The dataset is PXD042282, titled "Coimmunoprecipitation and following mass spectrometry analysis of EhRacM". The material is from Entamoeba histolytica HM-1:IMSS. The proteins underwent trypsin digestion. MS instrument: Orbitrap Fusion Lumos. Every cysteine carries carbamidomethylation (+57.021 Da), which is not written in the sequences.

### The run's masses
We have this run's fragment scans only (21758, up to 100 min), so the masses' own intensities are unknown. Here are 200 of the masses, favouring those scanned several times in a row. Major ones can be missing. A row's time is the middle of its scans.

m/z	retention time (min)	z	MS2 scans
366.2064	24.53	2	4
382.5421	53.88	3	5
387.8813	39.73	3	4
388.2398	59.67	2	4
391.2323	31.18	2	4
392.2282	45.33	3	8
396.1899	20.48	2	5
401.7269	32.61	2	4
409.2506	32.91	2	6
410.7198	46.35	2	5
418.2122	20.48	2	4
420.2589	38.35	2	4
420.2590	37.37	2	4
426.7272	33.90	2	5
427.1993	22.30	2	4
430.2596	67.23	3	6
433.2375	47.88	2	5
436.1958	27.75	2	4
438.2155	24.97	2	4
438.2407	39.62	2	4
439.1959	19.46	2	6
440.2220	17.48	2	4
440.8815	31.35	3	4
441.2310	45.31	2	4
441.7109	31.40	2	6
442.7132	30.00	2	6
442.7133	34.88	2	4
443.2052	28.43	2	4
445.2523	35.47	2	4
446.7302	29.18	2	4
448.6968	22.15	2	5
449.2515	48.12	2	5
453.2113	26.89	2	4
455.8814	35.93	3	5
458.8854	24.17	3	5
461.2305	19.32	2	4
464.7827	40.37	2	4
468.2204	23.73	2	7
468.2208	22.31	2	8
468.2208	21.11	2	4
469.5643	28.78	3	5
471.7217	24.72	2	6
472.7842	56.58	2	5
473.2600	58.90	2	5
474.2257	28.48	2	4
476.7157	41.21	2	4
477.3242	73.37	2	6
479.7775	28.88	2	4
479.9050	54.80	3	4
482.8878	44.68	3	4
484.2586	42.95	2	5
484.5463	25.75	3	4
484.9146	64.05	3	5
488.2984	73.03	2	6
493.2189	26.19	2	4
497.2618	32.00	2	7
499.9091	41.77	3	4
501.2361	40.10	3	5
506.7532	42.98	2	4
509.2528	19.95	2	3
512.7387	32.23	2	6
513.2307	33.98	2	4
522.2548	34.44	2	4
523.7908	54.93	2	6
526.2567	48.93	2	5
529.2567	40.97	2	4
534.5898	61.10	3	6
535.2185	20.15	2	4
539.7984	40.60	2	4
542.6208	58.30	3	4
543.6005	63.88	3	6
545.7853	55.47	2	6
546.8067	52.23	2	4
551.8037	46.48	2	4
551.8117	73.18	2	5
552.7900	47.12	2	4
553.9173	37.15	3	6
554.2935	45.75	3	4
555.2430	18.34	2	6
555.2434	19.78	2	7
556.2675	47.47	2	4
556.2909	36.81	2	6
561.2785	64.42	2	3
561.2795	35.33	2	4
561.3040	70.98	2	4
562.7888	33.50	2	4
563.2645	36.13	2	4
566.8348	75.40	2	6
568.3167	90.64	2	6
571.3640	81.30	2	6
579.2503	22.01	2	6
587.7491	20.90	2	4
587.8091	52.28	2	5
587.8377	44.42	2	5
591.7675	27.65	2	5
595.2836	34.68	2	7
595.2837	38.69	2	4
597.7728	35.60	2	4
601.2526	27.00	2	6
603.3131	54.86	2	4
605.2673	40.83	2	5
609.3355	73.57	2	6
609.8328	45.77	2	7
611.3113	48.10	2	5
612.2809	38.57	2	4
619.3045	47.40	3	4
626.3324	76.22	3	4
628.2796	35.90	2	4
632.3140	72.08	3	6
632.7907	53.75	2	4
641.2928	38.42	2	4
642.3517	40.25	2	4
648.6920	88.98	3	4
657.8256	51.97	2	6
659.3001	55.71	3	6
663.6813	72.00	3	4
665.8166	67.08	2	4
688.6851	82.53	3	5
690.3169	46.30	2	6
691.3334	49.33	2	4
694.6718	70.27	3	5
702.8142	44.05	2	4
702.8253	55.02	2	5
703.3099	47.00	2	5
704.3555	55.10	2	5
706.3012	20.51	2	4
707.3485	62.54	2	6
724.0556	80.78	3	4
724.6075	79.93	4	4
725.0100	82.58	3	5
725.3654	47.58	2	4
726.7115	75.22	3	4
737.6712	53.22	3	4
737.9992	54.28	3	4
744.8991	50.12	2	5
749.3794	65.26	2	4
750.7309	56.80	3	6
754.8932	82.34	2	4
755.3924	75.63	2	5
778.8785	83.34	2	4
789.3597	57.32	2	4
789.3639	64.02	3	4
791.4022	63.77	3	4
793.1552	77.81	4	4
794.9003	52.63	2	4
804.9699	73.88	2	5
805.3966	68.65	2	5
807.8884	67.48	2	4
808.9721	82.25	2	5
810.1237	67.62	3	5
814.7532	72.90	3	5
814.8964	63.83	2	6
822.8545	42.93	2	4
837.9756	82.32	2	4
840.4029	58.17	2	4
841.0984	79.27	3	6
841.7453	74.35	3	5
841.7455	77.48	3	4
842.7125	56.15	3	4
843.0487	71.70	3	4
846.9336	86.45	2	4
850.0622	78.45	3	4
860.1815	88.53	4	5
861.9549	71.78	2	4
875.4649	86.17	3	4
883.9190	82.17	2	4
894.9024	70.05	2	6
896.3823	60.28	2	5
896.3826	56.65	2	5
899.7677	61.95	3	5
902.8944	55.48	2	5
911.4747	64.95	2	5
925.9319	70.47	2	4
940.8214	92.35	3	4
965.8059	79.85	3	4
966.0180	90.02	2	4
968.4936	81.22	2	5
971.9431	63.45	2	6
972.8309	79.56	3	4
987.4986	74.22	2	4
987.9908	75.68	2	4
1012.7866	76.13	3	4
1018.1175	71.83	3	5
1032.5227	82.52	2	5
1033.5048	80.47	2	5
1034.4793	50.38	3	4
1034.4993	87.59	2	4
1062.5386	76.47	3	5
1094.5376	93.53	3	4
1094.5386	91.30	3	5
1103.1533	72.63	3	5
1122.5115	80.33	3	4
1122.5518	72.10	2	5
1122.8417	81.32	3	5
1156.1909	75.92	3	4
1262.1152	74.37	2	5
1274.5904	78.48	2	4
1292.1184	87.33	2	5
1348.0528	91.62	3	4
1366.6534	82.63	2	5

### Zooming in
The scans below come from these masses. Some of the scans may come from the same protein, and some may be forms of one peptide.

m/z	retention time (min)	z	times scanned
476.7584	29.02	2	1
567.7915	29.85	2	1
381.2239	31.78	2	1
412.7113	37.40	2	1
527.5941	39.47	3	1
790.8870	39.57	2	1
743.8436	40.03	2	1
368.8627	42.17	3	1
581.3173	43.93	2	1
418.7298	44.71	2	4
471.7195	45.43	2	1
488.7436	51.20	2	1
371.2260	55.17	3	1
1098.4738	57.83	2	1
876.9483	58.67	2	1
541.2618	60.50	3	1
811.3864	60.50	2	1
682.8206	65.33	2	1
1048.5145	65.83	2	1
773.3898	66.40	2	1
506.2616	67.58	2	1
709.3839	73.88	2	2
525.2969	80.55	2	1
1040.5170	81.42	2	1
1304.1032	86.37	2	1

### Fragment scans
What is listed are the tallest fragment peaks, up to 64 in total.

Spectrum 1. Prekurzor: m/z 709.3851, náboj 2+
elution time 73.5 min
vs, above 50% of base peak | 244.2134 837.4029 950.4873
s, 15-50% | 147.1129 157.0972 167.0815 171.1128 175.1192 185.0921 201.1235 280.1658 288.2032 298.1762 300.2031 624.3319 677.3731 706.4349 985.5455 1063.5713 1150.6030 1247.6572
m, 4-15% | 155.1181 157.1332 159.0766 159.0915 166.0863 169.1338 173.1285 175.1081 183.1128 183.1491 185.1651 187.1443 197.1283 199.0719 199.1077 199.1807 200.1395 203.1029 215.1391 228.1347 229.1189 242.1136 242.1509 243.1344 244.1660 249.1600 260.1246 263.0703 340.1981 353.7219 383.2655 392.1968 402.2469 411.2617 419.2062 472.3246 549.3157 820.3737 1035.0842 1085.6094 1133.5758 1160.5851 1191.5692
Leading candidate: AVPSLICQFNLR
Confidence: high, 99%
Other contenders: n/a
Peaks accounted for: y1 (175.1192), y2 (288.2032), y3 (402.2469), y4 (549.3157), y5 (677.3731), y6 (837.4029), y6 2+ (419.2062), y7 (950.4873), y8 (1063.5713), y9 (1150.6030), y10 (1247.6572), y10 2+ (624.3319), b2 (171.1128), y6-NH3 (820.3737), y9-NH3 (1133.5758), internal-PS-CO (157.0972), internal-PS-H2O (167.0815), internal-VP-CO (169.1338), internal-SL-CO (173.1285), internal-SL-H2O (183.1128), internal-PS (185.0921), internal-VP (197.1283), internal-NL-CO (200.1395), internal-SL (201.1235), internal-NL (228.1347), internal-PSL-H2O (280.1658), internal-PSL (298.1762), internal-PSLI (411.2617)

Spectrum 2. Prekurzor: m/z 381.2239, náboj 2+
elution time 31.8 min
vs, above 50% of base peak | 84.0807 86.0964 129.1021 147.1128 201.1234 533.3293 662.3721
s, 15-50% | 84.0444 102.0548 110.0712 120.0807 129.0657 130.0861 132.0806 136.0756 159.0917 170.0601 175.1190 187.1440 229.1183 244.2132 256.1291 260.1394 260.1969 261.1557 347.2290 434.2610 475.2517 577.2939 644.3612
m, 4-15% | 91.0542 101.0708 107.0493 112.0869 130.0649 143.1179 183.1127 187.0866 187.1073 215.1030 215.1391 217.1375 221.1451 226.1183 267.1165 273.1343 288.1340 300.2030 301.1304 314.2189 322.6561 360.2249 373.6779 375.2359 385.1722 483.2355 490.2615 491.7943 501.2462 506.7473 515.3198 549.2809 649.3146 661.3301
Leading candidate: VEVSSLK
Confidence: high, 99%
Other contenders: n/a
Peaks accounted for: y1 (147.1128), y2 (260.1969), y3 (347.2290), y4 (434.2610), y5 (533.3293), y6 (662.3721), b2 (229.1183), y1-H2O (129.1021), y1-NH3 (130.0861), y5-H2O (515.3198), y6-H2O (644.3612), a2 (201.1234), internal-VS (187.1073), immonium E-H2O (84.0444), immonium K-NH3 (84.0807), immonium L/I (86.0964), immonium E (102.0548)

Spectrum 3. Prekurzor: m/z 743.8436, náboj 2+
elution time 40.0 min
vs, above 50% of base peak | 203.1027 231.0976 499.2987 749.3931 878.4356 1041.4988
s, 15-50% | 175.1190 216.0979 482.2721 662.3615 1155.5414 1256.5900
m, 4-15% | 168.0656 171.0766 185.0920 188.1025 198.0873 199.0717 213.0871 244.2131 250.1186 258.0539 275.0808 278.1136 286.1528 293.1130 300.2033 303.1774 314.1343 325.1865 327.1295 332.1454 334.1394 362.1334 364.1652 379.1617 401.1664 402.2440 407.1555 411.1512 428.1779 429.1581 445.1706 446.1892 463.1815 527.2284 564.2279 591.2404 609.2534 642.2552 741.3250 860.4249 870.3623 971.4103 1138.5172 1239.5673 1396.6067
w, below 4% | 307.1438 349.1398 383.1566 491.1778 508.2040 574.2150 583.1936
Leading candidate: TETNYESYPVQR
Confidence: high, 99%
Other contenders: n/a
Peaks accounted for: y1 (175.1190), y2 (303.1774), y3 (402.2440), y4 (499.2987), y5 (662.3615), y6 (749.3931), y7 (878.4356), y8 (1041.4988), y9 (1155.5414), y10 (1256.5900), b2 (231.0976), b3 (332.1454), b4 (446.1892), b5 (609.2534), y2-NH3 (286.1528), y4-NH3 (482.2721), y7-H2O (860.4249), y9-NH3 (1138.5172), y10-NH3 (1239.5673), b2-H2O (213.0871), b3-H2O (314.1343), b4-H2O (428.1779), b4-NH3 (429.1581), b5-H2O (591.2404), a2 (203.1027), internal-TN-CO (188.1025), internal-TN-H2O (198.0873), internal-TN (216.0979), internal-NY-CO (250.1186), internal-NY (278.1136), internal-YE (293.1130), internal-PVQ (325.1865), internal-TNY (379.1617), internal-NYE (407.1555), internal-ETNY (508.2040)

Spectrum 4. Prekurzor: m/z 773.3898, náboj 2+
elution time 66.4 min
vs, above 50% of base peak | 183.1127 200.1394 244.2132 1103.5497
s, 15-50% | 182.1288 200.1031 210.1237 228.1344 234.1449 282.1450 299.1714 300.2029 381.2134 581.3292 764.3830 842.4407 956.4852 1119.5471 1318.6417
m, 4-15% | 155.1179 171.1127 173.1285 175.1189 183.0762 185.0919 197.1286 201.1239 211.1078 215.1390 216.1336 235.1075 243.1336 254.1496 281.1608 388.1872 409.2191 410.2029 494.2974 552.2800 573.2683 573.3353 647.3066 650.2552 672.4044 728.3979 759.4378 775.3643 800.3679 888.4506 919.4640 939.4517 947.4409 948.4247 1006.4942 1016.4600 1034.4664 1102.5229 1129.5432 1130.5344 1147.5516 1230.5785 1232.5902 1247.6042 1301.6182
Leading candidate: QVAQYNNFSIFSK
Confidence: high, 99%
Other contenders: n/a
Peaks accounted for: y2 (234.1449), y3 (381.2134), y4 (494.2974), y5 (581.3292), y6 (728.3979), y7 (842.4407), y8 (956.4852), y9 (1119.5471), y10 (1247.6042), y11 (1318.6417), b2 (228.1344), b3 (299.1714), y2-H2O (216.1336), y8-NH3 (939.4517), y9-NH3 (1102.5229), y10-NH3 (1230.5785), y11-NH3 (1301.6182), b2-H2O (210.1237), b2-NH3 (211.1078), b3-H2O (281.1608), b3-NH3 (282.1450), b4-H2O (409.2191), b4-NH3 (410.2029), b5-NH3 (573.2683), b7-H2O (800.3679), b8-H2O (947.4409), b8-NH3 (948.4247), b9-H2O (1034.4664), b10-H2O (1147.5516), a2 (200.1394), parent-H2O 2+ (764.3830), internal-VA (171.1127), internal-SI-CO (173.1285), internal-SI-H2O (183.1127), internal-AQ (200.1031), internal-SI (201.1239), internal-FS (235.1075)
Probably co-isolated: M[Oxidation]KEELQLLSEPSCSVGEVIR (3+, m/z 774.06): y1 (175.1189), y5 (573.3353), b5 (647.3066), y6 (672.4044), y7 (759.4378), b6 (775.3643), b7 (888.4506), y8 (919.4640), y9 (1006.4942), y10 (1103.5497), y11 (1232.5902)

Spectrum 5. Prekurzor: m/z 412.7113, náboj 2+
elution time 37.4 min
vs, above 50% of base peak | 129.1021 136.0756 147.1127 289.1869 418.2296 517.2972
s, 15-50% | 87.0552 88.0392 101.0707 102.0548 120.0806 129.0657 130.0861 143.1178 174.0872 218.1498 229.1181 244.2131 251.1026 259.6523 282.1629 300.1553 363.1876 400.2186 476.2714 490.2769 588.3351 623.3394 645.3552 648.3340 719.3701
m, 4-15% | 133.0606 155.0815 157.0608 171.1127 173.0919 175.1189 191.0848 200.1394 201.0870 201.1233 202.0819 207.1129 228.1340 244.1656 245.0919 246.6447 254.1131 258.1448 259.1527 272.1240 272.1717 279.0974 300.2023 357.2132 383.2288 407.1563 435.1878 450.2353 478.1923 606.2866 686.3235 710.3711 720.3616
Leading candidate: NSFLSEK
Confidence: fairly high, 95%
Other contenders: n/a
Peaks accounted for: y1 (147.1127), y3 (363.1876), y4 (476.2714), y5 (623.3394), y6 (710.3711), b2 (202.0819), y1-H2O (129.1021), y1-NH3 (130.0861), y2-H2O (258.1448), a1 (87.0552), a2 (174.0872), immonium E (102.0548), immonium F (120.0806)

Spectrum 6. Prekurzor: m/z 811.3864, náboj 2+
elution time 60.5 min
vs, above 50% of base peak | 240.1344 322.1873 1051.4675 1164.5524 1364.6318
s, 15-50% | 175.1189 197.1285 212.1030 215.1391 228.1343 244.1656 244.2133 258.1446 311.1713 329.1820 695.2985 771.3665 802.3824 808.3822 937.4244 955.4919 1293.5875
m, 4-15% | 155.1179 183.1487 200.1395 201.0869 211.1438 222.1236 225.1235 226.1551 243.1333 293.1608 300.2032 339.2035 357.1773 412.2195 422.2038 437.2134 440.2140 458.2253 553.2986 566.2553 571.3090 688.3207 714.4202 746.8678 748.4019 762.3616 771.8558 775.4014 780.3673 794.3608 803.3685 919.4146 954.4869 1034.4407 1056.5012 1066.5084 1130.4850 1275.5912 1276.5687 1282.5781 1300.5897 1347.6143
Leading candidate: EKAELNELEEDFR
Confidence: high, 99%
Other contenders: n/a
Peaks accounted for: y1 (175.1189), y2 (322.1873), y3 (437.2134), y4 (566.2553), y5 (695.2985), y6 (808.3822), y7 (937.4244), y8 (1051.4675), y9 (1164.5524), y10 (1293.5875), y11 (1364.6318), y12 2+ (746.8678), b2 (258.1446), b3 (329.1820), b4 (458.2253), b5 (571.3090), b11 (1300.5897), y7-H2O (919.4146), y8-NH3 (1034.4407), y10-H2O (1275.5912), y10-NH3 (1276.5687), y11-NH3 (1347.6143), b2-H2O (240.1344), b3-H2O (311.1713), b4-H2O (440.2140), b5-H2O (553.2986), b11-H2O (1282.5781), parent-H2O 2+ (802.3824), internal-KA (200.1395), internal-AE (201.0869), internal-EL-CO (215.1391), internal-EL-H2O (225.1235), internal-LN (228.1343), internal-EL (243.1333), internal-ELN (357.1773)

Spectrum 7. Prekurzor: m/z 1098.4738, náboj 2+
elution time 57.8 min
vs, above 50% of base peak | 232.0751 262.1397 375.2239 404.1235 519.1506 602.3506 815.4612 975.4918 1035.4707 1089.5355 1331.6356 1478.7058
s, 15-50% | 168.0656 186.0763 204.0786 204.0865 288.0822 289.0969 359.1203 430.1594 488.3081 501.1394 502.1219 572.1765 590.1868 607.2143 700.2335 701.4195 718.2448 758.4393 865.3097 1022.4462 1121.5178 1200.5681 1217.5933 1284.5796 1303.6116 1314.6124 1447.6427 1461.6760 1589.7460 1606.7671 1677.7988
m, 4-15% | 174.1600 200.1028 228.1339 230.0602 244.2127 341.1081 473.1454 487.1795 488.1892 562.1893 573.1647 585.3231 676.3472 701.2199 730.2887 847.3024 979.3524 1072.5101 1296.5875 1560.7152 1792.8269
Leading candidate: CAGDDAQFNQNCGGVNLLDK
Confidence: high, 99%
Other contenders: n/a
Peaks accounted for: y2 (262.1397), y3 (375.2239), y4 (488.3081), y5 (602.3506), y6 (701.4195), y7 (758.4393), y8 (815.4612), y9 (975.4918), y10 (1089.5355), y11 (1217.5933), y12 (1331.6356), y13 (1478.7058), y14 (1606.7671), y15 (1677.7988), y16 (1792.8269), b2 (232.0751), b3 (289.0969), b4 (404.1235), b5 (519.1506), b6 (590.1868), b7 (718.2448), b8 (865.3097), b9 (979.3524), y5-NH3 (585.3231), y10-NH3 (1072.5101), y11-NH3 (1200.5681), y12-NH3 (1314.6124), y13-NH3 (1461.6760), y14-NH3 (1589.7460), b5-H2O (501.1394), b6-H2O (572.1765), b7-H2O (700.2335), b7-NH3 (701.2199), b8-H2O (847.3024), a2 (204.0786), a6 (562.1893), internal-AQ (200.1028), internal-NL (228.1339), internal-GDD (288.0822), internal-AGDD (359.1203), internal-DDAQ (430.1594)

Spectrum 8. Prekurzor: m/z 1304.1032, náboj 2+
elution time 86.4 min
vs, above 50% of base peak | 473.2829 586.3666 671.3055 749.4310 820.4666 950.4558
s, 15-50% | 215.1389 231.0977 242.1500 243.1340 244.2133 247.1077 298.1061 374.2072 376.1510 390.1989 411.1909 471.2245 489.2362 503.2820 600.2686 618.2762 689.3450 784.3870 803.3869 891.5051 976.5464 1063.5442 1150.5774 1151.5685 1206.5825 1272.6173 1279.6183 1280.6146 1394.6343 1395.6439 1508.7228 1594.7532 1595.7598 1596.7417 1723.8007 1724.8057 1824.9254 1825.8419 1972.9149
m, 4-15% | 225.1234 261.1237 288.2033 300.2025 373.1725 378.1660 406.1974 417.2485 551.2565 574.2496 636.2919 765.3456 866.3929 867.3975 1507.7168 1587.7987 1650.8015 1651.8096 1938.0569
Leading candidate: ELYTEFTESLDESIFNGEINEK
Confidence: high, 99%
Other contenders: n/a
Peaks accounted for: y3 (390.1989), y4 (503.2820), y6 (689.3450), y7 (803.3869), y8 (950.4558), y9 (1063.5442), y10 (1150.5774), y11 (1279.6183), y12 (1394.6343), y13 (1507.7168), y14 (1594.7532), y15 (1723.8007), b2 (243.1340), b3 (406.1974), b5 (636.2919), y3-NH3 (373.1725), b2-H2O (225.1234), b4-H2O (489.2362), b5-H2O (618.2762), b6-H2O (765.3456), b7-H2O (866.3929), a2 (215.1389), internal-TEF (378.1660), y11 isotope (1280.6146), y12 isotope (1395.6439), y13 isotope (1508.7228), y14 isotope (1595.7598), y15 isotope (1724.8057)

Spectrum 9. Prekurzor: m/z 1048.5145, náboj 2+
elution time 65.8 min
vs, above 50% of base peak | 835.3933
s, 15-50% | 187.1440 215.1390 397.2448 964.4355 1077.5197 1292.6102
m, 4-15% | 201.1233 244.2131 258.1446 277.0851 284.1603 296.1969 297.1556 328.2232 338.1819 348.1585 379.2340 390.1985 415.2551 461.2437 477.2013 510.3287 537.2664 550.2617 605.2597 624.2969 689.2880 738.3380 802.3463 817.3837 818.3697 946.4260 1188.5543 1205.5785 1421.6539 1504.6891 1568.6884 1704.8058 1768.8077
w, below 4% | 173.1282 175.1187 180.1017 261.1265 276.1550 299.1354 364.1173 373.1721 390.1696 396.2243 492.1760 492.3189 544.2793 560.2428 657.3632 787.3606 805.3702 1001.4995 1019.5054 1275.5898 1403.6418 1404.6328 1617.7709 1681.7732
Leading candidate: TILSIM[Oxidation]ESQIEPNSFNEK
Confidence: high, 99%
Other contenders: n/a
Peaks accounted for: y2 (276.1550), y3 (390.1985), y4 (537.2664), y5 (624.2969), y6 (738.3380), y7 (835.3933), y8 (964.4355), y9 (1077.5197), y10 (1205.5785), y11 (1292.6102), y12 (1421.6539), y13 (1568.6884), y14 (1681.7732), y15 (1768.8077), b2 (215.1390), b3 (328.2232), b4 (415.2551), b9 (1019.5054), y2-H2O (258.1446), y3-NH3 (373.1721), y7-H2O (817.3837), y7-NH3 (818.3697), y8-H2O (946.4260), y10-NH3 (1188.5543), y11-NH3 (1275.5898), y12-H2O (1403.6418), y12-NH3 (1404.6328), y13-CH4SO (1504.6891), y14-CH4SO (1617.7709), y15-CH4SO (1704.8058), b4-H2O (397.2448), b5-H2O (510.3287), b6-H2O (657.3632), b9-H2O (1001.4995), a2 (187.1440), internal-LS-CO (173.1282), internal-LS (201.1233), internal-IM[Oxidation] (261.1265), internal-M[Oxidation]E (277.0851), internal-PNS (299.1354), internal-SIM[Oxidation] (348.1585), internal-M[Oxidation]ES (364.1173), internal-IM[Oxidation]E (390.1696), internal-LSIM[Oxidation] (461.2437), internal-SIM[Oxidation]E (477.2013), internal-M[Oxidation]ESQ (492.1760), internal-PNSFN (560.2428), internal-PNSFNE (689.2880)

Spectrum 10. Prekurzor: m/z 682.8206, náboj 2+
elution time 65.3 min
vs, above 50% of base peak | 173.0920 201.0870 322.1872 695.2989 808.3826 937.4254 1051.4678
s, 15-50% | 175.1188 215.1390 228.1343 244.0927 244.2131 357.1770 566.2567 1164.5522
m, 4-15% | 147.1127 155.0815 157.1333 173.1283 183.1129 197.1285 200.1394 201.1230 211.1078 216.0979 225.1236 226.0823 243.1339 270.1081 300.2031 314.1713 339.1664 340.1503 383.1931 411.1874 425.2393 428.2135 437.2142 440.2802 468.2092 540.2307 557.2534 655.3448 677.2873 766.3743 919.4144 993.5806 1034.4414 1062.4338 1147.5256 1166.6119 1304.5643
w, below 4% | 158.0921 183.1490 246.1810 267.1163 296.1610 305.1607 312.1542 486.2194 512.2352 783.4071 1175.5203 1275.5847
Compared with scan 6, this peptide measures about 257.13 Da lighter. Shared peaks include that scan's y2, y3, y4, y5, y6, y7, y8 and y9. Moved by the same mass: scan 6's b4 to 201.0870 (b2 here), b5 to 314.1713 (b3 here).
Leading candidate: AELNELEEDFR
Confidence: high, 99%
Other contenders: n/a
Peaks accounted for: y1 (175.1188), y2 (322.1872), y3 (437.2142), y4 (566.2567), y5 (695.2989), y6 (808.3826), y7 (937.4254), y8 (1051.4678), y9 (1164.5522), b2 (201.0870), b3 (314.1713), b4 (428.2135), b5 (557.2534), y1-NH3 (158.0921), y2-NH3 (305.1607), y5-H2O (677.2873), y7-H2O (919.4144), y8-NH3 (1034.4414), y9-NH3 (1147.5256), y10-H2O (1275.5847), b3-H2O (296.1610), b4-NH3 (411.1874), b5-NH3 (540.2307), a2 (173.0920), internal-LN-CO (200.1394), internal-EL-CO (215.1390), internal-NE-CO (216.0979), internal-EL-H2O (225.1236), internal-NE-H2O (226.0823), internal-LN (228.1343), internal-EL (243.1339), internal-NE (244.0927), internal-ELN-H2O (339.1664), internal-ELN (357.1770), internal-ELNE (486.2194)

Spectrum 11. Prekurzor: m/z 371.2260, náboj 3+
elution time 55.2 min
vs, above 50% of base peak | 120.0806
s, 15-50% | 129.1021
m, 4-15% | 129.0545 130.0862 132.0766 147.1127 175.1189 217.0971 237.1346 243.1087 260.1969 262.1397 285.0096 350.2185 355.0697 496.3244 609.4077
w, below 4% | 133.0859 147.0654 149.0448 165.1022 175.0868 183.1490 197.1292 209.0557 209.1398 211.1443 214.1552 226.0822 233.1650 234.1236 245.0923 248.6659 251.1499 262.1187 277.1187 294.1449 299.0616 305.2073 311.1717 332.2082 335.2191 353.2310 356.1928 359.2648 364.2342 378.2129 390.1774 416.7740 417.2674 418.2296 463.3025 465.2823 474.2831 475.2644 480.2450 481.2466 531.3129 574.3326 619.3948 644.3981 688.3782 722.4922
Leading candidate: FNQILHVLK
Confidence: high, 99%
Other contenders: n/a
Peaks accounted for: y1 (147.1127), y2 (260.1969), y3 (359.2648), y4 (496.3244), y4 2+ (248.6659), y5 (609.4077), y5 2+ (305.2073), y6 (722.4922), b2 (262.1187), b3 (390.1774), y1-H2O (129.1021), y1-NH3 (130.0862), y7-NH3 2+ (417.2674), b2-NH3 (245.0923), b7-NH3 2+ (418.2296), a2 (234.1236), internal-HV-CO (209.1398), internal-HV (237.1346), internal-NQ (243.1087), internal-LH (251.1499), internal-LHV (350.2185), internal-NQI (356.1928), internal-ILH (364.2342), internal-ILHV (463.3025), immonium F (120.0806)

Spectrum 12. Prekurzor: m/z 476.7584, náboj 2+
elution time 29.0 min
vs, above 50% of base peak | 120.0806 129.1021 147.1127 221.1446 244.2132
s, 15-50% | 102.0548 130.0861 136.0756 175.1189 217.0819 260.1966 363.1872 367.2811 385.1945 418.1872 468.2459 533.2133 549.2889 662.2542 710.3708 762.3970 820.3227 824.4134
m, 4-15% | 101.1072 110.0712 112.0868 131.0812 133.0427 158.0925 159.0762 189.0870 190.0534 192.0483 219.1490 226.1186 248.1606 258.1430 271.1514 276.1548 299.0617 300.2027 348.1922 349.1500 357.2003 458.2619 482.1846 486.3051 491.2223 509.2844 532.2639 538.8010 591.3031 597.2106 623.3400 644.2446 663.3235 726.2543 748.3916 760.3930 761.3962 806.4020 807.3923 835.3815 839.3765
Compared with scan 5, the neutral mass is about 128.09 Da heavier. The peaks in common include that scan's y1, y3, y5 and y6.
Leading candidate: KNSFLSEK
Confidence: high, 99%
Other contenders: n/a
Peaks accounted for: y1 (147.1127), y2 (276.1548), y3 (363.1872), y5 (623.3400), y6 (710.3708), y7 (824.4134), b7 (806.4020), y1-H2O (129.1021), y1-NH3 (130.0861), y2-H2O (258.1430), y4-H2O (458.2619), y7-NH3 (807.3923), b2-NH3 (226.1186), a1 (101.1072), parent-NH3 2+ (468.2459), internal-SFL (348.1922), internal-NSF (349.1500), immonium E (102.0548), immonium F (120.0806)

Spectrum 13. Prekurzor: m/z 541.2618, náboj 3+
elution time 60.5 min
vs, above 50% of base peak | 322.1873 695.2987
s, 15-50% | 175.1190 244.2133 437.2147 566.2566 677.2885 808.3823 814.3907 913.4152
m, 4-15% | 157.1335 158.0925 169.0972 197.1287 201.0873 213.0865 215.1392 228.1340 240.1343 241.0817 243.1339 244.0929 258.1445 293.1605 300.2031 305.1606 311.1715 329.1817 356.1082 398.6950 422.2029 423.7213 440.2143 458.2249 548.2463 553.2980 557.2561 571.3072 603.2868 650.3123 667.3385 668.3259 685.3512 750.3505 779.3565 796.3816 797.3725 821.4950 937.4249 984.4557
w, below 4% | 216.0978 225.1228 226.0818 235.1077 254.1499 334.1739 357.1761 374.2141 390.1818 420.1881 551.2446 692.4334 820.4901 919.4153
The same neutral mass as scan 6, in a different charge state and at about the same time. Recurring here: that scan's b5, y1, y2, y3, y4, y5, y6 and y7.
Leading candidate: EKAELNELEEDFR
Confidence: high, 99%
Other contenders: n/a
Peaks accounted for: y1 (175.1190), y2 (322.1873), y3 (437.2147), y4 (566.2566), y5 (695.2987), y6 (808.3823), y7 (937.4249), b2 (258.1445), b3 (329.1817), b4 (458.2249), b5 (571.3072), b6 (685.3512), b7 (814.3907), y1-NH3 (158.0925), y2-NH3 (305.1606), y3-NH3 (420.1881), y4-H2O (548.2463), y5-H2O (677.2885), y7-H2O (919.4153), b2-H2O (240.1343), b3-H2O (311.1715), b4-H2O (440.2143), b5-H2O (553.2980), b6-H2O (667.3385), b6-NH3 (668.3259), b6-H2O 2+ (334.1739), b7-H2O (796.3816), b7-NH3 (797.3725), b7-H2O 2+ (398.6950), internal-AE (201.0873), internal-EL-CO (215.1392), internal-NE-CO (216.0978), internal-EL-H2O (225.1228), internal-NE-H2O (226.0818), internal-LN (228.1340), internal-EL (243.1339), internal-NE (244.0929), internal-ELN (357.1761)

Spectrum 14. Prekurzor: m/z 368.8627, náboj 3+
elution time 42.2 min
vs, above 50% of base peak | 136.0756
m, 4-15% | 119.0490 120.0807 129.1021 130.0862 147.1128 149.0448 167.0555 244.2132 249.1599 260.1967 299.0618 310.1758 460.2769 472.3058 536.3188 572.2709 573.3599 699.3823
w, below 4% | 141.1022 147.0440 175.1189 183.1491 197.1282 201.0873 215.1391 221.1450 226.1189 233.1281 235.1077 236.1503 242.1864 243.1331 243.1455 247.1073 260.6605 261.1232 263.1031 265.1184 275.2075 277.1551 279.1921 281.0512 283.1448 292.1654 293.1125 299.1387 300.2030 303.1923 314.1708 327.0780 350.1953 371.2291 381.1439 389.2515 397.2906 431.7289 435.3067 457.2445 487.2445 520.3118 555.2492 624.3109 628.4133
Leading candidate: LEYYFNKK
Confidence: high, 99%
Other contenders: n/a
Peaks accounted for: y1 (147.1128), y2 (275.2075), y3 (389.2515), y4 (536.3188), y5 (699.3823), y5 2+ (350.1953), y6 2+ (431.7289), b2 (243.1331), y1-H2O (129.1021), y1-NH3 (130.0862), y7-H2O 2+ (487.2445), a2 (215.1391), internal-NK (243.1455), internal-EY-CO (265.1184), internal-EY (293.1125), immonium F (120.0807), immonium Y (136.0756)

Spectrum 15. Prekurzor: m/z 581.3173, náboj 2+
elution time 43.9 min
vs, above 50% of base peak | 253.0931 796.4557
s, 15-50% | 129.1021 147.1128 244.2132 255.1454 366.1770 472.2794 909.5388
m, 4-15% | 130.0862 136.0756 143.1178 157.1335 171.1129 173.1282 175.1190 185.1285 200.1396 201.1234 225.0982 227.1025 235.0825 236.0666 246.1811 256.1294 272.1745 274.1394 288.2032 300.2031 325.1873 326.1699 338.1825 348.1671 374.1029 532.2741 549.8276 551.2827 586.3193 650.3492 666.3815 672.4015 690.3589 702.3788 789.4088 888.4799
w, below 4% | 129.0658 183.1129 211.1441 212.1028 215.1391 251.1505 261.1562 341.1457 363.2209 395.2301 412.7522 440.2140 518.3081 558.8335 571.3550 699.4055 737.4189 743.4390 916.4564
Leading candidate: DHLPINPEVK
Confidence: high, 99%
Other contenders: n/a
Peaks accounted for: y1 (147.1128), y2 (246.1811), y4 (472.2794), y5 (586.3193), y6 (699.4055), y7 (796.4557), y8 (909.5388), b2 (253.0931), b3 (366.1770), b6 (690.3589), b8 (916.4564), y1-H2O (129.1021), y1-NH3 (130.0862), b2-H2O (235.0825), b3-H2O (348.1671), a2 (225.0982), a3 (338.1825), internal-LP (211.1441), internal-NP (212.1028), internal-PE (227.1025), internal-HL (251.1505), internal-PIN (325.1873), internal-PEV (326.1699), internal-NPE (341.1457), internal-NPEV (440.2140), internal-PINPE (551.2827), internal-PINPEV (650.3492)
Probably co-isolated: SSVVSGLGVDNK (2+, m/z 581.31): y2 (261.1562), b3 (274.1394), y5 (532.2741), y7 (702.3788), y8 (789.4088), y9 (888.4799)

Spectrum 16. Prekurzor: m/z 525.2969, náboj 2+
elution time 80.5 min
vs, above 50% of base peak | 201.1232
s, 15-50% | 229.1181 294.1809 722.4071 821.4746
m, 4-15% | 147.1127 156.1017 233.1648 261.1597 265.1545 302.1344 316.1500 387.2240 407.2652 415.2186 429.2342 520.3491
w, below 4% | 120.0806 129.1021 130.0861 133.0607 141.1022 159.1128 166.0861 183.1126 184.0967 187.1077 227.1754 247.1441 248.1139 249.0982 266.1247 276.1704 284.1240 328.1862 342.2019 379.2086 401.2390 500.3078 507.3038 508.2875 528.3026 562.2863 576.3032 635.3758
Leading candidate: DIVSDLIFK
Confidence: high, 99%
Other contenders: n/a
Peaks accounted for: y1 (147.1127), y2 (294.1809), y3 (407.2652), y4 (520.3491), y5 (635.3758), y6 (722.4071), y7 (821.4746), b2 (229.1181), b3 (328.1862), b4 (415.2186), y1-H2O (129.1021), y1-NH3 (130.0861), y2-H2O (276.1704), a2 (201.1232), a4 (387.2240), internal-VS-CO (159.1128), internal-VS (187.1077), internal-LI (227.1754), internal-IF-CO (233.1648), internal-IF (261.1597), internal-VSD-H2O (284.1240), internal-VSD (302.1344), internal-SDL (316.1500), internal-DLI (342.2019), internal-SDLI (429.2342), immonium F (120.0806)

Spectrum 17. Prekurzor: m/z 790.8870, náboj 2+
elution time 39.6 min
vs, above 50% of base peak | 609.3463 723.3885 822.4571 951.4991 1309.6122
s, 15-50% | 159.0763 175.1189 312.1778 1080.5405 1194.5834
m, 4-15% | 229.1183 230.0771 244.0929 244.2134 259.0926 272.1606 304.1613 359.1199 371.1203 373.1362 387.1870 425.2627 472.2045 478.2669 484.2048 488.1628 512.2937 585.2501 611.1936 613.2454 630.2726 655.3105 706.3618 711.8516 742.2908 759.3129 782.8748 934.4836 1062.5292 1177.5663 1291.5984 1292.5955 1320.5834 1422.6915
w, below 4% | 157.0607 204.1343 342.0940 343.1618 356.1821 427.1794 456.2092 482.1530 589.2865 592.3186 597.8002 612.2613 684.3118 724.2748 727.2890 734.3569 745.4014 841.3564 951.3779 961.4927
Leading candidate: SAIDNEEVNPSLHR
Confidence: high, 99%
Other contenders: n/a
Peaks accounted for: y1 (175.1189), y2 (312.1778), y3 (425.2627), y4 (512.2937), y5 (609.3463), y6 (723.3885), y7 (822.4571), y8 (951.4991), y9 (1080.5405), y10 (1194.5834), y10 2+ (597.8002), y11 (1309.6122), y11 2+ (655.3105), y12 (1422.6915), y12 2+ (711.8516), b2 (159.0763), b3 (272.1606), b4 (387.1870), b6 (630.2726), b7 (759.3129), y5-NH3 (592.3186), y6-NH3 (706.3618), y9-H2O (1062.5292), y10-NH3 (1177.5663), y10-NH3 2+ (589.2865), y11-H2O (1291.5984), y11-NH3 (1292.5955), b5-NH3 (484.2048), b6-H2O (612.2613), b6-NH3 (613.2454), b7-NH3 (742.2908), b8-NH3 (841.3564), internal-ID (229.1183), internal-DN (230.0771), internal-NE (244.0929), internal-EE (259.0926), internal-IDN (343.1618), internal-DNE (359.1199), internal-NEE (373.1362), internal-IDNE (472.2045), internal-DNEE (488.1628)

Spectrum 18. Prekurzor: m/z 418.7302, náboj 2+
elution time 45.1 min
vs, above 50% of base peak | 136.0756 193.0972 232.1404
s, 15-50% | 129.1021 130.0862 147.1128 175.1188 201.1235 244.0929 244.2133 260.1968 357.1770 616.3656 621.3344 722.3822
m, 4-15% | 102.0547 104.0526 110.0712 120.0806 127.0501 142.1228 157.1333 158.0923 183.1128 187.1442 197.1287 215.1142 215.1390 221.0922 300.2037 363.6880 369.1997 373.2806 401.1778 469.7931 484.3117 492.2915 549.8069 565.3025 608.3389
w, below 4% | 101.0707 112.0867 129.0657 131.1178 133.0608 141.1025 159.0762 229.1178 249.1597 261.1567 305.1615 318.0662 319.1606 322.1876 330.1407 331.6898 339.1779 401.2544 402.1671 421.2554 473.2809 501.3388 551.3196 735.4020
Leading candidate: GYDQLIK
Confidence: fairly high, 90%
Other contenders: n/a
Peaks accounted for: y1 (147.1128), y2 (260.1968), y3 (373.2806), y4 (501.3388), y5 (616.3656), b2 (221.0922), y1-H2O (129.1021), y1-NH3 (130.0862), y4-NH3 (484.3117), a2 (193.0972), internal-DQL (357.1770), immonium Q (101.0707), immonium Y (136.0756)

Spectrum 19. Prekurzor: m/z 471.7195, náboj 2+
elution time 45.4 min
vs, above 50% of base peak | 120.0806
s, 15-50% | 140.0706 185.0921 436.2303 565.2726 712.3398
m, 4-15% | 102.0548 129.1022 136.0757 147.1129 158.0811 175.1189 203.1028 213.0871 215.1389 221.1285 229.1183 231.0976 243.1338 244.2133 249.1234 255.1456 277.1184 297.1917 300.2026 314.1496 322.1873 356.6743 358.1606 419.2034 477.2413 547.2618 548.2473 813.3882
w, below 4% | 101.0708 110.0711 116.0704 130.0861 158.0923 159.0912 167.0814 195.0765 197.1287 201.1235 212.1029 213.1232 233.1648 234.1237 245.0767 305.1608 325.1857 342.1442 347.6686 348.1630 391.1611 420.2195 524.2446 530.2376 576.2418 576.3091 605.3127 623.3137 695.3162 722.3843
Leading candidate: ETFENFR
Confidence: high, 99%
Other contenders: n/a
Peaks accounted for: y1 (175.1189), y2 (322.1873), y3 (436.2303), y4 (565.2726), y5 (712.3398), y5 2+ (356.6743), y6 (813.3882), b2 (231.0976), y1-NH3 (158.0923), y2-NH3 (305.1608), y3-NH3 (419.2034), y4-H2O (547.2618), y4-NH3 (548.2473), y5-NH3 (695.3162), y5-H2O 2+ (347.6686), y5-NH3 2+ (348.1630), b2-H2O (213.0871), a1 (102.0548), a2 (203.1028), internal-TF-CO (221.1285), internal-TF (249.1234), internal-FE (277.1184), internal-FEN (391.1611), immonium F (120.0806)
Probably co-isolated: GSIHEVVLVGGSTR (3+, m/z 470.93): y4 (420.2195), y5 (477.2413), b5 (524.2446), y6 (576.3091), b6 (623.3137), b7 (722.3843)

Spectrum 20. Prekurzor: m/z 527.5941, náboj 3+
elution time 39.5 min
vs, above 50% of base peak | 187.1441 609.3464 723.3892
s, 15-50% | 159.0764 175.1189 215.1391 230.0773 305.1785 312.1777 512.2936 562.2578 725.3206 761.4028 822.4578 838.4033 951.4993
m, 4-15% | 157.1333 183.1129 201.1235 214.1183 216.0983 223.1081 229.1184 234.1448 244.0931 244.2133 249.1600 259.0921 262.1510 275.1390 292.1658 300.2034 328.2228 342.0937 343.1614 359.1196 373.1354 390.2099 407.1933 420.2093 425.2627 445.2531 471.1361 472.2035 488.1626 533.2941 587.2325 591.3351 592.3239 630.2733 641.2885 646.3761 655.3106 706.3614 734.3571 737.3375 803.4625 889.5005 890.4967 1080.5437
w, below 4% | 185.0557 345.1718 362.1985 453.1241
The same neutral mass as scan 17, at another charge and at about the same time. Recurring here: scan 17's y3, y4, y5, y6, y7, y8, y9 and y11 2+.
Leading candidate: SAIDNEEVNPSLHR
Confidence: high, 99%
Other contenders: n/a
Peaks accounted for: y1 (175.1189), y2 (312.1777), y3 (425.2627), y4 (512.2936), y5 (609.3464), y5 2+ (305.1785), y6 (723.3892), y6 2+ (362.1985), y7 (822.4578), y8 (951.4993), y9 (1080.5437), y11 2+ (655.3106), b2 (159.0764), b6 (630.2733), y5-H2O (591.3351), y5-NH3 (592.3239), y6-NH3 (706.3614), internal-SL-H2O (183.1129), internal-SL (201.1235), internal-VN (214.1183), internal-NE-CO (216.0983), internal-ID (229.1184), internal-DN (230.0773), internal-NE (244.0931), internal-EE (259.0921), internal-IDN (343.1614), internal-DNE (359.1196), internal-NEE (373.1354), internal-IDNE (472.2035), internal-DNEE (488.1626)
Probably co-isolated: YKDLLDASK (2+, m/z 526.78): y2 (234.1448), b2 (292.1658), b3 (407.1933), y4 (420.2093), y5 (533.2941), y6 (646.3761), y7 (761.4028), y8 (889.5005)

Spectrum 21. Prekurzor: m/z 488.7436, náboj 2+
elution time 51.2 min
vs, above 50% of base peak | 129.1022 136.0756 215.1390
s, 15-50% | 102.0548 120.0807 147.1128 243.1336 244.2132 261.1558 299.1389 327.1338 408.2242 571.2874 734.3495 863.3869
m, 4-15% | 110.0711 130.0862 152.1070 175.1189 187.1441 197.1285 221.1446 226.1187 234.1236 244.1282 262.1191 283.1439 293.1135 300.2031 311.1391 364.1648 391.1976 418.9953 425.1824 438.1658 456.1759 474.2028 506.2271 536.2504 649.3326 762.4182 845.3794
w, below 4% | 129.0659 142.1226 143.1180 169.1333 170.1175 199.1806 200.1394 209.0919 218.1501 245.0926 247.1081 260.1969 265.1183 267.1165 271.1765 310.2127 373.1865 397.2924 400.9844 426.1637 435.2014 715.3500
Relative to scan 14, the neutral mass is about 128.09 Da lighter. The peaks in common include that scan's b2 and y1. Shifted by that mass: that scan's y3 to 261.1558 (y2 here), y4 to 408.2242 (y3 here), y5 to 571.2874 (y4 here).
Leading candidate: LEYYFNK
Confidence: high, 99%
Other contenders: n/a
Peaks accounted for: y1 (147.1128), y2 (261.1558), y3 (408.2242), y4 (571.2874), y5 (734.3495), y6 (863.3869), b2 (243.1336), y1-H2O (129.1022), y1-NH3 (130.0862), y2-NH3 (244.1282), y3-NH3 (391.1976), y6-H2O (845.3794), a2 (215.1390), internal-FN-CO (234.1236), internal-FN (262.1191), internal-EY-CO (265.1183), internal-YF-CO (283.1439), internal-EY (293.1135), internal-YY-CO (299.1389), internal-YF (311.1391), internal-YY (327.1338), internal-YFN (425.1824), internal-EYY-H2O (438.1658), internal-EYY (456.1759), internal-YYF (474.2028), immonium E (102.0548), immonium F (120.0807), immonium Y (136.0756)

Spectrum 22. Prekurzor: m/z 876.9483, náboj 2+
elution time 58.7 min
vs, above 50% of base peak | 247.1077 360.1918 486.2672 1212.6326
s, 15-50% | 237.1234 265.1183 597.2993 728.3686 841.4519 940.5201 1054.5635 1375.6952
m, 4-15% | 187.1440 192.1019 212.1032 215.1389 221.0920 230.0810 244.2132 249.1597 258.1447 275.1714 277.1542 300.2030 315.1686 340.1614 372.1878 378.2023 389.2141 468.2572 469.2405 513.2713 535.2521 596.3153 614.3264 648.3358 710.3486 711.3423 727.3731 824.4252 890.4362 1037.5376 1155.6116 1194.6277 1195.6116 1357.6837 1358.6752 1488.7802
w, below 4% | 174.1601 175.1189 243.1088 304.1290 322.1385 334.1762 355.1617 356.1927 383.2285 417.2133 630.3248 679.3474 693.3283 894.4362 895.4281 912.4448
Leading candidate: YTLYGTNVLNQPNQK
Confidence: high, 99%
Other contenders: n/a
Peaks accounted for: y2 (275.1714), y3 (389.2141), y4 (486.2672), y5 (614.3264), y6 (728.3686), y7 (841.4519), y8 (940.5201), y9 (1054.5635), y10 (1155.6116), y11 (1212.6326), y12 (1375.6952), y13 (1488.7802), b2 (265.1183), b3 (378.2023), b8 (912.4448), y2-NH3 (258.1447), y3-NH3 (372.1878), y4-H2O (468.2572), y4-NH3 (469.2405), y5-NH3 (597.2993), y6-NH3 (711.3423), y7-NH3 (824.4252), y9-NH3 (1037.5376), y11-H2O (1194.6277), y11-NH3 (1195.6116), y12-H2O (1357.6837), y12-NH3 (1358.6752), y12-H2O 2+ (679.3474), b2-H2O (247.1077), b3-H2O (360.1918), b8-H2O (894.4362), a2 (237.1234), internal-TL-CO (187.1440), internal-PN (212.1032), internal-TL (215.1389), internal-YG (221.0920), internal-NQ (243.1088), internal-LY-CO (249.1597), internal-LY (277.1542), internal-YGT-H2O (304.1290), internal-TNV (315.1686), internal-YGT (322.1385), internal-LYG (334.1762), internal-NQP (340.1614), internal-LNQ (356.1927)

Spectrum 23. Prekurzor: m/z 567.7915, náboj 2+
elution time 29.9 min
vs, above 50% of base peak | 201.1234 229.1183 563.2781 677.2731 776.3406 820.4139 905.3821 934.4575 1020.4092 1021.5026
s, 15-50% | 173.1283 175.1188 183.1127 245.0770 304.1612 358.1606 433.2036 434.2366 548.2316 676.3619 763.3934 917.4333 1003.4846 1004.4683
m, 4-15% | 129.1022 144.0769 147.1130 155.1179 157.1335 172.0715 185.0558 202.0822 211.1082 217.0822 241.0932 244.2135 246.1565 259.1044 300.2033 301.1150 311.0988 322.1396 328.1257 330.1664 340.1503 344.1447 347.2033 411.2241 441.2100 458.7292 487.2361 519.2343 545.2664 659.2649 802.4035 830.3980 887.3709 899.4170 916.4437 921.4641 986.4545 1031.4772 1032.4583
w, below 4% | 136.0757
Leading candidate: ISNGSLESTAR
Confidence: high, 99%
Other contenders: n/a
Peaks accounted for: y1 (175.1188), y2 (246.1565), y3 (347.2033), y4 (434.2366), y5 (563.2781), y6 (676.3619), y7 (763.3934), y8 (820.4139), y9 (934.4575), b2 (201.1234), y5-H2O (545.2664), y8-H2O (802.4035), y9-H2O (916.4437), y9-NH3 (917.4333), y9-H2O 2+ (458.7292), y10-H2O (1003.4846), y10-NH3 (1004.4683), b2-H2O (183.1127), b5-H2O (441.2100), a2 (173.1283), internal-NG-CO (144.0769), internal-NG (172.0715), internal-SN (202.0822), internal-ES (217.0822), internal-SNG-H2O (241.0932), internal-SNG (259.1044), internal-SLE (330.1664)
Probably co-isolated: LDEVEDEER (2+, m/z 567.25): b2 (229.1183), y2 (304.1612), b3 (358.1606), y3 (433.2036), y4 (548.2316), y5 (677.2731), y6 (776.3406), y7 (905.3821), y8 (1020.4092)

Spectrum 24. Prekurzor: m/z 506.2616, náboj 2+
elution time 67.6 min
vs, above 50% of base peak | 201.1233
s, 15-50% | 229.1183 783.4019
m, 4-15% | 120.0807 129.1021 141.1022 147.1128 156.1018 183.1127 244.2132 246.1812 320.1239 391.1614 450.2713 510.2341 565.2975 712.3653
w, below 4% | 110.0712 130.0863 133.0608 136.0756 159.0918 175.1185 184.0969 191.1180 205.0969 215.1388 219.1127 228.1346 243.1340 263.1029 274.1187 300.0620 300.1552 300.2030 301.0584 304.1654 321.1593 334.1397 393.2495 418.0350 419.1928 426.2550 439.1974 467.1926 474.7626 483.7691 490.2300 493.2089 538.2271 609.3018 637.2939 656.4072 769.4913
Leading candidate: DIAFDGFVK
Confidence: high, 99%
Other contenders: n/a
Peaks accounted for: y1 (147.1128), y2 (246.1812), y3 (393.2495), y4 (450.2713), y5 (565.2975), y6 (712.3653), y7 (783.4019), b2 (229.1183), b3 (300.1552), y1-H2O (129.1021), y1-NH3 (130.0863), a2 (201.1233), internal-AF-CO (191.1180), internal-GF (205.0969), internal-AF (219.1127), internal-FD (263.1029), internal-GFV (304.1654), internal-FDG (320.1239), internal-AFD (334.1397), internal-AFDG (391.1614), internal-DGFV (419.1928), internal-FDGF (467.1926), immonium F (120.0807)

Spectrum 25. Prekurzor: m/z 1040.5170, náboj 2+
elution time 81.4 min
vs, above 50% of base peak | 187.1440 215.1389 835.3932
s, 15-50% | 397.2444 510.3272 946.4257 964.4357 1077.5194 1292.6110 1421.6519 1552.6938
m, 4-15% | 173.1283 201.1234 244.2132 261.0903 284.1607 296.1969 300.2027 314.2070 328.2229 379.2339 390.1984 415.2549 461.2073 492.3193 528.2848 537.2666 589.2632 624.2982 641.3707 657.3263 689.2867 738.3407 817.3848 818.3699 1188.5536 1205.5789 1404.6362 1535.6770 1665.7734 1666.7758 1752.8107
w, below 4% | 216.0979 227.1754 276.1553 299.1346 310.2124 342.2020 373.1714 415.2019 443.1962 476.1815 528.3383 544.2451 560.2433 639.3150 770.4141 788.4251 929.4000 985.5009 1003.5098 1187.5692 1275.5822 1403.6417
Relative to scan 9, the neutral mass is about 15.99 Da lighter. Shared peaks include scan 9's y5, y6, y7, y8, y9, y10, y11 and y12. Moved by the same mass: scan 9's b9 to 1003.5098, y13 to 1552.6938, y14 to 1665.7734, y15 to 1752.8107.
Leading candidate: TILSIMESQIEPNSFNEK
Confidence: high, 99%
Other contenders: n/a
Peaks accounted for: y2 (276.1553), y3 (390.1984), y4 (537.2666), y5 (624.2982), y6 (738.3407), y7 (835.3932), y8 (964.4357), y9 (1077.5194), y10 (1205.5789), y11 (1292.6110), y12 (1421.6519), y13 (1552.6938), y14 (1665.7734), y15 (1752.8107), b2 (215.1389), b3 (328.2229), b4 (415.2549), b5 (528.3383), b7 (788.4251), b9 (1003.5098), y3-NH3 (373.1714), y7-H2O (817.3848), y7-NH3 (818.3699), y8-H2O (946.4257), y10-H2O (1187.5692), y10-NH3 (1188.5536), y11-NH3 (1275.5822), y12-H2O (1403.6417), y12-NH3 (1404.6362), y13-NH3 (1535.6770), b3-H2O (310.2124), b4-H2O (397.2444), b5-H2O (510.3272), b6-H2O (641.3707), b7-H2O (770.4141), b9-H2O (985.5009), a2 (187.1440), internal-LS-CO (173.1283), internal-LS (201.1234), internal-SQ (216.0979), internal-IL (227.1754), internal-ME (261.0903), internal-ILS-H2O (296.1969), internal-PNS (299.1346), internal-ILS (314.2070), internal-SIME (461.2073), internal-MESQ (476.1815), internal-PNSFN (560.2433), internal-PNSFNE (689.2867), y14 isotope (1666.7758)

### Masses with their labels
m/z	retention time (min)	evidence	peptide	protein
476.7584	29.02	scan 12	KNSFLSEK	Antigen (C4LYQ0)
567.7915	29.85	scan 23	ISNGSLESTAR	Antigen (C4LYQ0)
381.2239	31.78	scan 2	VEVSSLK	Wntless-like transmembrane domain-containing protein (A0A8U0WPY7)
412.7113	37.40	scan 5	NSFLSEK	Antigen (C4LYQ0)
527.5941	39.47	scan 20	SAIDNEEVNPSLHR	Antigen (C4LYQ0)
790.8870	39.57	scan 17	SAIDNEEVNPSLHR	Antigen (C4LYQ0)
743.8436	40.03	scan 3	TETNYESYPVQR	Antigen (C4LYQ0)
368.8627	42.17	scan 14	LEYYFNKK	Wntless-like transmembrane domain-containing protein (A0A8U0WPY7)
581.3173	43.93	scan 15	DHLPINPEVK	Antigen (C4LYQ0)
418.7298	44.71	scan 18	GYDQLIK	Antigen (C4LYQ0)
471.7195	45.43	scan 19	ETFENFR	Antigen (C4LYQ0)
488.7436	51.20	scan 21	LEYYFNK	Wntless-like transmembrane domain-containing protein (A0A8U0WPY7)
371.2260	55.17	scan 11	FNQILHVLK	Antigen (C4LYQ0)
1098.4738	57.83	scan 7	CAGDDAQFNQNCGGVNLLDK	Wntless-like transmembrane domain-containing protein (A0A8U0WPY7)
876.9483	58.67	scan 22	YTLYGTNVLNQPNQK	Wntless-like transmembrane domain-containing protein (A0A8U0WPY7)
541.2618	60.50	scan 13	EKAELNELEEDFR	Antigen (C4LYQ0)
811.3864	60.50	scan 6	EKAELNELEEDFR	Antigen (C4LYQ0)
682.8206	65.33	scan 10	AELNELEEDFR	Antigen (C4LYQ0)
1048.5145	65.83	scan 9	TILSIM[Oxidation]ESQIEPNSFNEK	Antigen (C4LYQ0)
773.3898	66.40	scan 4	QVAQYNNFSIFSK	Antigen (C4LYQ0)
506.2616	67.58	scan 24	DIAFDGFVK	Wntless-like transmembrane domain-containing protein (A0A8U0WPY7)
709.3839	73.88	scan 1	AVPSLICQFNLR	Antigen (C4LYQ0)
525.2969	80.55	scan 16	DIVSDLIFK	Wntless-like transmembrane domain-containing protein (A0A8U0WPY7)
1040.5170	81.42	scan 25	TILSIMESQIEPNSFNEK	Antigen (C4LYQ0)
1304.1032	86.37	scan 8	ELYTEFTESLDESIFNGEINEK	Antigen (C4LYQ0)

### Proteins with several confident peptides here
- Scans 1, 3, 4, 5, 6, 8, 9, 10, 11, 12, 13, 15, 17, 18, 19, 20, 23 and 25: 15 peptides of Antigen (EHI_004370, C4LYQ0). These scans cover residues 9-31, 36-47, 86-113, 136-156, 181-187, 191-243 and 286-297 of its 335 residues.
- Scans 2, 7, 14, 16, 21, 22 and 24: 7 peptides of Wntless-like transmembrane domain-containing protein (EHI_025100, A0A8U0WPY7). These scans cover residues 60-79, 99-106, 111-119, 122-143 and 192-200 of its 491 residues.